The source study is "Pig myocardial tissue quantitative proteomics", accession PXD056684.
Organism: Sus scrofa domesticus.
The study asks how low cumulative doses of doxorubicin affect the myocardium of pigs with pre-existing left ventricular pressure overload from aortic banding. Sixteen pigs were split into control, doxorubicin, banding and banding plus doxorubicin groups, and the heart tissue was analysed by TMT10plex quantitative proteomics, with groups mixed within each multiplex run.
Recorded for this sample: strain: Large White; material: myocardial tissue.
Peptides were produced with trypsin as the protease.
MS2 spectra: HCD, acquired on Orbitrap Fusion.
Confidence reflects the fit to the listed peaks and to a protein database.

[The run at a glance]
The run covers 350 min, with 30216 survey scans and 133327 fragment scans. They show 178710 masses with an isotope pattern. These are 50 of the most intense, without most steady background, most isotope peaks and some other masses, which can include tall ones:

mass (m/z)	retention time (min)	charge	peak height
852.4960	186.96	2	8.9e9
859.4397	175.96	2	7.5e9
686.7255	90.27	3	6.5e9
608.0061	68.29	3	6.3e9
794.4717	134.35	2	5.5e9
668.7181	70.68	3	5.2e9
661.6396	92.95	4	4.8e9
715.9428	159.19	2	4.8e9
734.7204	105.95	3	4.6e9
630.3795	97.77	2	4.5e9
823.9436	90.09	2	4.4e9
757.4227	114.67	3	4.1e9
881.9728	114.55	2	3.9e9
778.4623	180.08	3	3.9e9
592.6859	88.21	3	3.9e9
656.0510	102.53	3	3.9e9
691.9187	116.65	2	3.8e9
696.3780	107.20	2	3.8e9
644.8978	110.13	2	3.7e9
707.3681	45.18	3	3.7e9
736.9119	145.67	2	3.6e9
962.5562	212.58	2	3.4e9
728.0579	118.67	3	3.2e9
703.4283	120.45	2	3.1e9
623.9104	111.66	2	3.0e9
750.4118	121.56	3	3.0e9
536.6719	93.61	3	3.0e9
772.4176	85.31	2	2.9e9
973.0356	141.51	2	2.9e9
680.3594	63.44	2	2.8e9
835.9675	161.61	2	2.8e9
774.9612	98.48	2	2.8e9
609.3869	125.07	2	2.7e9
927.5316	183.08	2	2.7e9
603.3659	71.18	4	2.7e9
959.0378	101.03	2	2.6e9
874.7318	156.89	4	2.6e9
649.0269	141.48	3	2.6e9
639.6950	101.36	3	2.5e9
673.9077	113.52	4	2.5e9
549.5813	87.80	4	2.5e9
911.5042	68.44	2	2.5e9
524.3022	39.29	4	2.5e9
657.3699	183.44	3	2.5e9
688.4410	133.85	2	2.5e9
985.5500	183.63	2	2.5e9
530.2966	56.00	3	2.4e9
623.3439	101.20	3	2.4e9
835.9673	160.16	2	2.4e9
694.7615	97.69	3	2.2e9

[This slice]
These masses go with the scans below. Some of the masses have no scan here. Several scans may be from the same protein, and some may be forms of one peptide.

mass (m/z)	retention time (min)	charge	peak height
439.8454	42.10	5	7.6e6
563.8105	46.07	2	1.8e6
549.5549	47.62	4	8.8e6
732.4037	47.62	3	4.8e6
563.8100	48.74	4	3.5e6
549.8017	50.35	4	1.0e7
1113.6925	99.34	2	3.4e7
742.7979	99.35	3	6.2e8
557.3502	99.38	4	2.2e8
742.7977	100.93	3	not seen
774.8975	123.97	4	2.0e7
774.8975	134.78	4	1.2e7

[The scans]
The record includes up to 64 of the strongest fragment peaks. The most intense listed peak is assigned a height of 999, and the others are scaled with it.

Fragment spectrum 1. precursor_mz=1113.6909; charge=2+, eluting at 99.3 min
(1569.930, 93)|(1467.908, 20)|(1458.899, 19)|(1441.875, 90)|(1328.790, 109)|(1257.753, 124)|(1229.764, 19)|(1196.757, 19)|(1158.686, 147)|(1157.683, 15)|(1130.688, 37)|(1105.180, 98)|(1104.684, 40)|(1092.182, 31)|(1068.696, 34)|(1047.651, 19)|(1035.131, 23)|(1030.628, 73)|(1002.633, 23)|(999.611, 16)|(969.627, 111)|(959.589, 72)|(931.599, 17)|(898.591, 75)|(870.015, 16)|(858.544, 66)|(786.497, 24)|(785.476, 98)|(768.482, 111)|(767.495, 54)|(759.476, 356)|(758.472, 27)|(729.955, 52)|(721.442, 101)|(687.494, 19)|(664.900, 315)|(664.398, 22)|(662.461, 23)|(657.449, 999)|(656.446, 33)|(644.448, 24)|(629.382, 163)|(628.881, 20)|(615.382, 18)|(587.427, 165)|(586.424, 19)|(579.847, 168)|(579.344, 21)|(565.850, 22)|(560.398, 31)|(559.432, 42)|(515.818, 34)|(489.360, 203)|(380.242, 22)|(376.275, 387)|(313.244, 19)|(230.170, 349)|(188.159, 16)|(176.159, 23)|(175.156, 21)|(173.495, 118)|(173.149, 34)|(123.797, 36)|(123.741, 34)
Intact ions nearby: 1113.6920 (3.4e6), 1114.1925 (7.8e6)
Suggested sequence: (+229.16)-K(+229.16)GDVTAQVALQPALK(+229.16) - 99%
Peaks accounted for: y1 (376.28), y2 (489.36), y3 (560.40), y4 (657.45), y6 (898.59), y7 (969.63), y8 (1068.70), y9 (1196.76), y12 (1467.91), b1 (587.43), b2 (644.45), b3 (759.48), b4 (858.54), b5 (959.59), b6 (1030.63), b7 (1158.69), b7 2+ (579.85), b8 (1257.75), b8 2+ (629.38), b9 (1328.79), b9 2+ (664.90), b10 (1441.88), b10 2+ (721.44), b11 (1569.93), b11 2+ (785.48), y5-NH3 (768.48), a1 (559.43), a5 (931.60), a6 (1002.63), a7 (1130.69), a8 (1229.76), precursor-H2O 2+ (1104.68), precursor-NH3 2+ (1105.18), intact tag (230.17)

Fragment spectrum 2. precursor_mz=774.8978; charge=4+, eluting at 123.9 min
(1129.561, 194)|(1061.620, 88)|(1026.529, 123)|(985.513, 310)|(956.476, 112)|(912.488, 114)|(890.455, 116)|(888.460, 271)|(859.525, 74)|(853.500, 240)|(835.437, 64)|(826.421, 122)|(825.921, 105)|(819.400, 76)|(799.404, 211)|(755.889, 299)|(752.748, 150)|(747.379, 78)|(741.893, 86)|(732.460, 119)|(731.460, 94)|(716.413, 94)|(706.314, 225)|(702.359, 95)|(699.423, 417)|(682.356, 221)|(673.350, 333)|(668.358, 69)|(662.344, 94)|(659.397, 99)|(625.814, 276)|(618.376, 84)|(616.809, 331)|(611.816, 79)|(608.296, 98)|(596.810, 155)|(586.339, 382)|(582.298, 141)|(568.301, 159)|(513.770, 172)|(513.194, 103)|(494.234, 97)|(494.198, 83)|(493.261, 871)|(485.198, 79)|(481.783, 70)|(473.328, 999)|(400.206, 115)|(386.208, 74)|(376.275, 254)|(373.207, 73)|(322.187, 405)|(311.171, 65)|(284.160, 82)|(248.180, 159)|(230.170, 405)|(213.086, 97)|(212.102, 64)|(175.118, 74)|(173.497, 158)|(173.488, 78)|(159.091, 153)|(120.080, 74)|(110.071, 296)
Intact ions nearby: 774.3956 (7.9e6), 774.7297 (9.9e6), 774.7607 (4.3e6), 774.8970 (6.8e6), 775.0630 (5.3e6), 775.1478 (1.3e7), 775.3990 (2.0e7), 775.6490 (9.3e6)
Suggested sequence: (+229.16)-FNGGGHINHSIFWTNLSPN(+0.98)GGGEPK(+229.16) - 95%
Peaks accounted for: y1 (376.28), y2 (473.33), y4 (659.40), y5 (716.41), y7 (888.46), y8 (985.51), y8 2+ (493.26), b5 (662.34), b6 (799.40), b6 2+ (400.21), b7 (912.49), b8 (1026.53), b8 2+ (513.77), b9 2+ (582.30), b10 2+ (625.81), b11 2+ (682.36), b12 2+ (755.89), b15 2+ (956.48), b10-H2O 2+ (616.81), b11-H2O 2+ (673.35), b12-NH3 2+ (747.38), b14-H2O 2+ (890.46), int(PN(+0.98)) (213.09), int(PN(+0.98)GGGE) (513.19), Imm-H (110.07), Imm-F (120.08), Imm-W (159.09), intact tag (230.17)

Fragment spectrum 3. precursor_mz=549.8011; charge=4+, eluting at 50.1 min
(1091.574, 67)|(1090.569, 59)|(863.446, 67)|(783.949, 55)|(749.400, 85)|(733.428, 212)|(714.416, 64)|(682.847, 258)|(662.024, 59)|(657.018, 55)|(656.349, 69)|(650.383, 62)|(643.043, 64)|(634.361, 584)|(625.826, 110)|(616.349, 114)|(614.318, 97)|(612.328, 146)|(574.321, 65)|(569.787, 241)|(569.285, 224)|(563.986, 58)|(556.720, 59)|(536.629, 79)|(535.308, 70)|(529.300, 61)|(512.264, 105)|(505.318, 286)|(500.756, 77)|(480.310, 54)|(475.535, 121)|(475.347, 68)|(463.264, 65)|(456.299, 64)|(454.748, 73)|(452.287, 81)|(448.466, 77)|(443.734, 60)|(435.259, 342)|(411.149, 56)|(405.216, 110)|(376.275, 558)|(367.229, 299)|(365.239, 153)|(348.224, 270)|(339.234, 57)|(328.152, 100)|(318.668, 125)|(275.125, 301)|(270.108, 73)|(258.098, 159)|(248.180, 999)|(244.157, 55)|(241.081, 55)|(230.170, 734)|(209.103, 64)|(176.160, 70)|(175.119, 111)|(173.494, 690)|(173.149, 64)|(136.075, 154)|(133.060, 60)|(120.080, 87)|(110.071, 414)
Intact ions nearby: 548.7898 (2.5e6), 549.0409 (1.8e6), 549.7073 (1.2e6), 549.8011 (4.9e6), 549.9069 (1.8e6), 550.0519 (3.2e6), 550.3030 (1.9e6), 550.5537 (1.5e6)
Suggested sequence: (+229.16)-HHAAYVN(+0.98)NLNVVEEK(+229.16) - 90%; else (+229.16)-HHAAYVNN(+0.98)LNVVEEK(+229.16) - 10%
Localization is not certain.
Peaks accounted for (top candidate): y1 (376.28), y2 (505.32), y3 (634.36), y4 (733.43), b1 (367.23), b5 2+ (405.22), b6 2+ (454.75), b7 2+ (512.26), b8 2+ (569.29), b9 2+ (625.83), b10 2+ (682.85), y2-H2O 2+ (244.16), y3-H2O (616.35), a1 (339.23), Imm-H (110.07), Imm-Y (136.08), intact tag (230.17), b8 2+ iso1 (569.79)

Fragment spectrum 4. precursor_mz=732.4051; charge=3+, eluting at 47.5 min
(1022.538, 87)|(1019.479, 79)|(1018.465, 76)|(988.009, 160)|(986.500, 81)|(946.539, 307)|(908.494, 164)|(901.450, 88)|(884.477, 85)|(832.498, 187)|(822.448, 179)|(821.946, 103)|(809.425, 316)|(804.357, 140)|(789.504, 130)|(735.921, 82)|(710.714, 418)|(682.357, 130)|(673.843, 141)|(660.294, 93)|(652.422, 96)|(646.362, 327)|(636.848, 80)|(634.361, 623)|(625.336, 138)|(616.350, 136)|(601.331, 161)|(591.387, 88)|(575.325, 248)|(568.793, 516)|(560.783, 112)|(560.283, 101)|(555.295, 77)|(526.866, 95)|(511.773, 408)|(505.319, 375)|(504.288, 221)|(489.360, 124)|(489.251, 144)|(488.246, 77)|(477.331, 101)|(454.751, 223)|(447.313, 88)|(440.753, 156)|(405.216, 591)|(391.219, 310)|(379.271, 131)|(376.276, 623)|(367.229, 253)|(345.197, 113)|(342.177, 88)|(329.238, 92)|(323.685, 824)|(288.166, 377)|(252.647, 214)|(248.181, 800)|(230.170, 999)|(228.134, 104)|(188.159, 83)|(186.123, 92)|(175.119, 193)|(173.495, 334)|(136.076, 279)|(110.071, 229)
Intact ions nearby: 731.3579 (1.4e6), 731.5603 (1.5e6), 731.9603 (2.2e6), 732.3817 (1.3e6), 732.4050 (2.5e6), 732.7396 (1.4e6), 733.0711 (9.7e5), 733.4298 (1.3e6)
Relative to scan 3, the neutral mass is about 0.98 Da lighter. The peaks in common include that scan's b1, b5 2+, b6 2+, y1, y2 and y3. Shifted by that mass, divided by the ion's charge: scan 3's b7 2+ to 511.77, b8 2+ to 568.79, b9 2+ to 625.34, b10 2+ to 682.36.
Suggested sequence: (+229.16)-HHAAYVNNLNVVEEK(+229.16) - 99%
Peaks accounted for: y1 (376.28), y2 (505.32), y3 (634.36), y5 (832.50), y6 (946.54), b1 (367.23), b2 (504.29), b2 2+ (252.65), b3 (575.33), b3 2+ (288.17), b4 (646.36), b4 2+ (323.69), b5 (809.43), b5 2+ (405.22), b6 (908.49), b6 2+ (454.75), b7 (1022.54), b7 2+ (511.77), b8 2+ (568.79), b9 2+ (625.34), b10 2+ (682.36), y3-H2O (616.35), b8-NH3 2+ (560.28), b10-NH3 2+ (673.84), int(NL) (228.13), int(NNL) (342.18), Imm-H (110.07), Imm-Y (136.08), intact tag (230.17), b8-NH3 2+ iso1 (560.78)

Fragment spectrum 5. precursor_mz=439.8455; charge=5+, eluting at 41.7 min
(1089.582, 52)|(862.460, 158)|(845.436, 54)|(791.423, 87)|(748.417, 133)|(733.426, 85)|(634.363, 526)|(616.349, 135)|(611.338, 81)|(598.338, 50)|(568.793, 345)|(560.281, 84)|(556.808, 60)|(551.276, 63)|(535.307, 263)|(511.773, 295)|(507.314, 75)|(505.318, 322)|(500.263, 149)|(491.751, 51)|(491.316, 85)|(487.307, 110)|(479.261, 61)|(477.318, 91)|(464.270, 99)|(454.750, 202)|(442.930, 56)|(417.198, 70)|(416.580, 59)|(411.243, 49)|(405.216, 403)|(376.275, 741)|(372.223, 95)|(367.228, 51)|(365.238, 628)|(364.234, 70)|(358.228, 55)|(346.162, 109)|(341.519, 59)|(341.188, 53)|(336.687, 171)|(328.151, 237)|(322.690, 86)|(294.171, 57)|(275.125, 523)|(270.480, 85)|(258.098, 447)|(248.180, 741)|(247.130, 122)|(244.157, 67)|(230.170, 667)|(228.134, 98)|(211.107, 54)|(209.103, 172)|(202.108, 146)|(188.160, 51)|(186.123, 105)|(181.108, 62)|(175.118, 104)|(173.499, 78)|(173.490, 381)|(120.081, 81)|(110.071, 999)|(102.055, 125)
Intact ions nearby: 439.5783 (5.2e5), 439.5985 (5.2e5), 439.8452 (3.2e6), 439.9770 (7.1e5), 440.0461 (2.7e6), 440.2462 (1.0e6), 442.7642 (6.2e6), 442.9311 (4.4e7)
The same neutral mass as scan 4, at another charge, but 6 min earlier. The peaks in common include that scan's b1, b5 2+, b6 2+, b7 2+, b8 2+, y1, y2 and y3.
Suggested sequence: (+229.16)-HHAAYVNNLNVVEEK(+229.16) - 99%
Peaks accounted for: y1 (376.28), y2 (505.32), y3 (634.36), y4 (733.43), b1 (367.23), b5 2+ (405.22), b5 3+ (270.48), b6 2+ (454.75), b7 2+ (511.77), b7 3+ (341.52), b8 2+ (568.79), y2-H2O (487.31), y2-H2O 2+ (244.16), y3-H2O (616.35), b8-NH3 2+ (560.28), Imm-E (102.06), Imm-H (110.07), intact tag (230.17)

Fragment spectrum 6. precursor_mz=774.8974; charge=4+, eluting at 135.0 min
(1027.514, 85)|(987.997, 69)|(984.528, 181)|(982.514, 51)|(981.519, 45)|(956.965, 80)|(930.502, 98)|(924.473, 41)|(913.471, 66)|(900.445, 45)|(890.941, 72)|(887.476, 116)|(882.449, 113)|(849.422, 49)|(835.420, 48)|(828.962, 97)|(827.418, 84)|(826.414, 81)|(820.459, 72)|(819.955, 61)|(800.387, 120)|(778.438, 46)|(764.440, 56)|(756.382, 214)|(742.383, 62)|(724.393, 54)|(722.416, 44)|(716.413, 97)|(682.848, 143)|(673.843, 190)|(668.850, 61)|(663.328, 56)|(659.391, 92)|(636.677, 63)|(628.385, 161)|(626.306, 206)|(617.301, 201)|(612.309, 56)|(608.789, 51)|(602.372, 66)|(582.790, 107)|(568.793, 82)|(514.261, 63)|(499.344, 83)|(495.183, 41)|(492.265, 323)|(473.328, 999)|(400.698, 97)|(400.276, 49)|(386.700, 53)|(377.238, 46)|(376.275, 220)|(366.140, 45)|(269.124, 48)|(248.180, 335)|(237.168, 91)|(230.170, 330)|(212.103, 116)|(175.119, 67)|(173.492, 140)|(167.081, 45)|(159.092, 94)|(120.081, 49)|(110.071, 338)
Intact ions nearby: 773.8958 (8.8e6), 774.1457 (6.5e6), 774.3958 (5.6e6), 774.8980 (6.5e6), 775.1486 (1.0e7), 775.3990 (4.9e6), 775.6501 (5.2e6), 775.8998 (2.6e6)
The same precursor as scan 2, but 11 min later. A modification may sit on another residue here, which would move the fragments between the two sites. Shared peaks include scan 2's y1, y2, y4 and y5.
Suggested sequence: (+229.16)-FN(+0.98)GGGHINHSIFWTNLSPNGGGEPK(+229.16) - 99%
Peaks accounted for: y1 (376.28), y2 (473.33), y2 2+ (237.17), y3 (602.37), y4 (659.39), y5 (716.41), y7 (887.48), y8 (984.53), b1 (377.24), b2 (492.27), b5 (663.33), b6 (800.39), b6 2+ (400.70), b7 (913.47), b8 (1027.51), b8 2+ (514.26), b9 2+ (582.79), b10 2+ (626.31), b11 2+ (682.85), b12 2+ (756.38), b13 2+ (849.42), b15 2+ (956.97), b10-H2O 2+ (617.30), b11-H2O 2+ (673.84), b14-H2O 2+ (890.94), int(PN) (212.10), int(PNG) (269.12), Imm-H (110.07), Imm-F (120.08), Imm-W (159.09), intact tag (230.17)

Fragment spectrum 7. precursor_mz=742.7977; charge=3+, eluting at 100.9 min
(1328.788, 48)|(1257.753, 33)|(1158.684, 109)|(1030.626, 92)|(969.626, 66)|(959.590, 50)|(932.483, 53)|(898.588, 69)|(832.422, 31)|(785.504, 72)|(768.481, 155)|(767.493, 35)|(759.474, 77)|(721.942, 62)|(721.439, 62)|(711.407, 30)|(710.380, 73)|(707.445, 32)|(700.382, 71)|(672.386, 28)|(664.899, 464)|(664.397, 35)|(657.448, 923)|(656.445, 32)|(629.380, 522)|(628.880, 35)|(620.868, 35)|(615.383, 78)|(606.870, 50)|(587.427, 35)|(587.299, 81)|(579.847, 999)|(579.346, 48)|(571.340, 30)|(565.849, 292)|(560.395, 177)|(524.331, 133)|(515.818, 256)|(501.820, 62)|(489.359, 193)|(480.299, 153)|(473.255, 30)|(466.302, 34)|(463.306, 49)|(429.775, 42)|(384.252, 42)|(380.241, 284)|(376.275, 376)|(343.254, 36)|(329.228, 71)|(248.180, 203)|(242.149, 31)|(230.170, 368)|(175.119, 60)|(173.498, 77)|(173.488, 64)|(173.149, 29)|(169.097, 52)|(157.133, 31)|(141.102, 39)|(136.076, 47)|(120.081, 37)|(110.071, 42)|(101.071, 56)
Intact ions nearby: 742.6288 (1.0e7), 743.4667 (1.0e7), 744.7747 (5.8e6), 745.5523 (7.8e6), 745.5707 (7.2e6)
Same neutral mass as scan 1, at another charge, but 2 min later. Recurring here: that scan's b9 2+, b10 2+, y1, y2, y3, y4, y6 and y7.
Suggested sequence: (+229.16)-K(+229.16)GDVTAQVALQPALK(+229.16) - 99%
Peaks accounted for: y1 (376.28), y2 (489.36), y3 (560.40), y4 (657.45), y4 2+ (329.23), y5 (785.50), y6 (898.59), y7 (969.63), b1 (587.43), b3 (759.47), b3 2+ (380.24), b4 2+ (429.78), b5 (959.59), b5 2+ (480.30), b6 (1030.63), b6 2+ (515.82), b7 (1158.68), b7 2+ (579.85), b8 (1257.75), b8 2+ (629.38), b9 (1328.79), b9 2+ (664.90), b10 2+ (721.44), y5-NH3 (768.48), b8-NH3 2+ (620.87), int(PA-CO) (141.10), int(PA) (169.10), int(LQ) (242.15), Imm-Q (101.07), intact tag (230.17), b10 2+ iso1 (721.94)

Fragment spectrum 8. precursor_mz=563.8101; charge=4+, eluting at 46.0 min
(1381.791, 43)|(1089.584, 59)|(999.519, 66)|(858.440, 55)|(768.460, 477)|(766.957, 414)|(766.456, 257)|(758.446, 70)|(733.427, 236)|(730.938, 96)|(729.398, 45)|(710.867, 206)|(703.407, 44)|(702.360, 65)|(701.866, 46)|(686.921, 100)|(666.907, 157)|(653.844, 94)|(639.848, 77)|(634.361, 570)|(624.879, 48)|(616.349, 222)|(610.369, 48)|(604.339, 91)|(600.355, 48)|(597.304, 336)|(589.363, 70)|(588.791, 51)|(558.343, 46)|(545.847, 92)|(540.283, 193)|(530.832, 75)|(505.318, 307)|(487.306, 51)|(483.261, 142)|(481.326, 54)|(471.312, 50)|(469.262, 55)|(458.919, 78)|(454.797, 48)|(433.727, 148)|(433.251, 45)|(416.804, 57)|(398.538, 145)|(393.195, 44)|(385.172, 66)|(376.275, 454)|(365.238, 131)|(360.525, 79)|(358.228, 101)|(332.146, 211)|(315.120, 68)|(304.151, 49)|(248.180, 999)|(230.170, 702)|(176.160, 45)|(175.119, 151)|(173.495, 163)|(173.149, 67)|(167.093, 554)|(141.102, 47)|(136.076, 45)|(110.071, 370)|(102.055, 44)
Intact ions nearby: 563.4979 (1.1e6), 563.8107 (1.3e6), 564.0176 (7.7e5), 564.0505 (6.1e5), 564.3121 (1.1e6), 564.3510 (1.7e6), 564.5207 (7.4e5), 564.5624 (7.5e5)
Suggested sequence: (+229.16)-H(+57.02)HAAYVNNLNVVEEK(+229.16) - 35%; else (+229.16)-HH(+57.02)AAYVNNLNVVEEK(+229.16) - 35%
Localization is not certain.
Peaks accounted for (top candidate): y1 (376.28), y2 (505.32), y3 (634.36), y4 (733.43), b5 2+ (433.73), b6 2+ (483.26), b7 2+ (540.28), b7 3+ (360.53), b8 2+ (597.30), b8 3+ (398.54), b9 2+ (653.84), b10 2+ (710.87), y2-H2O (487.31), y3-H2O (616.35), b8-NH3 2+ (588.79), b10-H2O 2+ (701.87), b10-NH3 2+ (702.36), Imm-E (102.06), Imm-H (110.07), Imm-Y (136.08), intact tag (230.17)

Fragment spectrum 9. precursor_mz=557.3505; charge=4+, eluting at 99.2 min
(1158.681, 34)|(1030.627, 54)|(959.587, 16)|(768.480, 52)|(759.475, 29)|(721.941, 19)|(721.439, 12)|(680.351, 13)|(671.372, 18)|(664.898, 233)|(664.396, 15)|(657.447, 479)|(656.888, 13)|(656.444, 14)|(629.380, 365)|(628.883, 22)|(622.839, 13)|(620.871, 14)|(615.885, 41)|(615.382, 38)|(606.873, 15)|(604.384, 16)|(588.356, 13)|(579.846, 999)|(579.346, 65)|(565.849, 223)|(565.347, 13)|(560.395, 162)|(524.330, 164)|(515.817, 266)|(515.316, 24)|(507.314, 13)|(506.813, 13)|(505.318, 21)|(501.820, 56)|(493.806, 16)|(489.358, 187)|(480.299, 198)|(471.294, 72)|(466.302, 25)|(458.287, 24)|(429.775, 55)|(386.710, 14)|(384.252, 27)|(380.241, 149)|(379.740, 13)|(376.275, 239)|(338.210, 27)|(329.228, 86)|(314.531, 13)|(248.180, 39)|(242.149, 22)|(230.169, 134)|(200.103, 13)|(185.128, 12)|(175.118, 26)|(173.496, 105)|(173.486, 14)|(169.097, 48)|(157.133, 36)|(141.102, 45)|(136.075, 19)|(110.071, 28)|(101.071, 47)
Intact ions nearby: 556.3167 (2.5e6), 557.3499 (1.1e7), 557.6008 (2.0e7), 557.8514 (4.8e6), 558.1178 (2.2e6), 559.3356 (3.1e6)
The same neutral mass as scan 7, in a different charge state, but 2 min earlier. Shared peaks include scan 7's b8 2+, b9 2+, b10 2+, y1, y2, y3, y4 and y4 2+.
Suggested sequence: (+229.16)-K(+229.16)GDVTAQVALQPALK(+229.16) - 99%
Peaks accounted for: y1 (376.28), y2 (489.36), y3 (560.40), y4 (657.45), y4 2+ (329.23), b3 (759.48), b3 2+ (380.24), b4 2+ (429.78), b5 (959.59), b5 2+ (480.30), b6 (1030.63), b6 2+ (515.82), b7 (1158.68), b7 2+ (579.85), b8 2+ (629.38), b9 2+ (664.90), b10 2+ (721.44), y5-NH3 (768.48), b5-H2O 2+ (471.29), b6-H2O 2+ (506.81), b8-NH3 2+ (620.87), int(PA-CO) (141.10), int(AL-CO) (157.13), int(PA) (169.10), int(AL) (185.13), int(AQ) (200.10), int(LQ) (242.15), Imm-Q (101.07), intact tag (230.17), b6-H2O 2+ iso1 (507.31), b10 2+ iso1 (721.94)

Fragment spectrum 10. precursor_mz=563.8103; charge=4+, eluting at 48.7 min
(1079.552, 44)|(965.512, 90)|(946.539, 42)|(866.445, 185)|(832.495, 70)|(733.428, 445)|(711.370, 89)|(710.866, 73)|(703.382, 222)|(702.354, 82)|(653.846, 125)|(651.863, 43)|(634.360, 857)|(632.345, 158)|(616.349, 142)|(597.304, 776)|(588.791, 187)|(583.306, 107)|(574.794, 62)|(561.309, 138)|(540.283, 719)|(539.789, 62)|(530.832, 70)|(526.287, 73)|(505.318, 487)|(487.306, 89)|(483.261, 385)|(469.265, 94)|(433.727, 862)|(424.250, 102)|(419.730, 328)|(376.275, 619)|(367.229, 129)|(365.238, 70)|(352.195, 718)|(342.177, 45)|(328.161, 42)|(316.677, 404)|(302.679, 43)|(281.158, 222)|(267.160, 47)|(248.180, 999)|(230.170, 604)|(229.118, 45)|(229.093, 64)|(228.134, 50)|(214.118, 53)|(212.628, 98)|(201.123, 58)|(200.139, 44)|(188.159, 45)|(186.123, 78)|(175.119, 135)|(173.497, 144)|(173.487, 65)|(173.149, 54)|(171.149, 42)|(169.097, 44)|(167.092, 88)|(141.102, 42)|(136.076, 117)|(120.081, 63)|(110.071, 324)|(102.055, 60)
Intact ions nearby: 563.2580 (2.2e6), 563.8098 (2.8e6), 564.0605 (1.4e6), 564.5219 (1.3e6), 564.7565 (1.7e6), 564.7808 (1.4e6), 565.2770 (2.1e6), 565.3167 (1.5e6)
Relative to scan 4, the neutral mass is about 57.02 Da heavier. Recurring here: that scan's b1, y1, y2, y3, y5 and y6. Moved by the same mass, divided by the ion's charge: scan 4's b2 to 561.31, b2 2+ to 281.16, b3 to 632.35, b3 2+ to 316.68, b4 to 703.38.
Suggested sequence: (+229.16)-HH(+57.02)AAYVNNLNVVEEK(+229.16) - 50%; else (+229.16)-H(+57.02)HAAYVNNLNVVEEK(+229.16) - 35%
Localization is not certain.
Peaks accounted for (top candidate): y1 (376.28), y2 (505.32), y3 (634.36), y4 (733.43), y5 (832.50), y6 (946.54), b1 (367.23), b2 (561.31), b2 2+ (281.16), b3 (632.35), b3 2+ (316.68), b4 (703.38), b4 2+ (352.20), b5 (866.45), b5 2+ (433.73), b6 (965.51), b6 2+ (483.26), b7 (1079.55), b7 2+ (540.28), b8 2+ (597.30), b9 2+ (653.85), b10 2+ (710.87), b13 3+ (583.31), y2-H2O (487.31), y3-H2O (616.35), b8-NH3 2+ (588.79), b10-NH3 2+ (702.35), int(VN-CO) (186.12), int(NL-CO) (200.14), int(VE-CO) (201.12), int(VN) (214.12), int(NL) (228.13), int(NN) (229.09), int(VE) (229.12), int(VNN) (328.16), int(NNL) (342.18), Imm-E (102.06), Imm-H (110.07), Imm-Y (136.08), intact tag (230.17), b10 2+ iso1 (711.37)

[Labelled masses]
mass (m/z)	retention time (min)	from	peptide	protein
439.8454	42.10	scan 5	(+229.16)-HHAAYVNNLNVVEEK(+229.16)	Superoxide dismutase (A0A480YQL4)
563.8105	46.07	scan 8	(+229.16)-H(+57.02)HAAYVNNLNVVEEK(+229.16) (only a guess)	Superoxide dismutase (A0A480YQL4), if the peptide is right
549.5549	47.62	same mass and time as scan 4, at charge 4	(+229.16)-HHAAYVNNLNVVEEK(+229.16)	Superoxide dismutase (A0A480YQL4)
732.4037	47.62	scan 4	(+229.16)-HHAAYVNNLNVVEEK(+229.16)	Superoxide dismutase (A0A480YQL4)
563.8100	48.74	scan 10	(+229.16)-HH(+57.02)AAYVNNLNVVEEK(+229.16) (site uncertain)	Superoxide dismutase (A0A480YQL4)
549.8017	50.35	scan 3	(+229.16)-HHAAYVN(+0.98)NLNVVEEK(+229.16) (site uncertain)	Superoxide dismutase (A0A480YQL4)
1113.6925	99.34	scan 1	(+229.16)-K(+229.16)GDVTAQVALQPALK(+229.16)	Superoxide dismutase (A0A480YQL4)
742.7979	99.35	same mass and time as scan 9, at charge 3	(+229.16)-K(+229.16)GDVTAQVALQPALK(+229.16)	Superoxide dismutase (A0A480YQL4)
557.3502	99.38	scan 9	(+229.16)-K(+229.16)GDVTAQVALQPALK(+229.16)	Superoxide dismutase (A0A480YQL4)
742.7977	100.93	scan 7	(+229.16)-K(+229.16)GDVTAQVALQPALK(+229.16)	Superoxide dismutase (A0A480YQL4)
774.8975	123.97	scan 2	(+229.16)-FNGGGHINHSIFWTNLSPN(+0.98)GGGEPK(+229.16)	Superoxide dismutase (A0A480YQL4)
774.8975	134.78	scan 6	(+229.16)-FN(+0.98)GGGHINHSIFWTNLSPNGGGEPK(+229.16)	Superoxide dismutase (A0A480YQL4)

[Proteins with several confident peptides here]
- Scans 1, 2, 3, 4, 5, 6, 7, 9 and 10: 3 peptides of Superoxide dismutase (A0A480YQL4). These scans cover residues 73-87 and 94-133 of its 241 residues. Scan 8 may belong here too.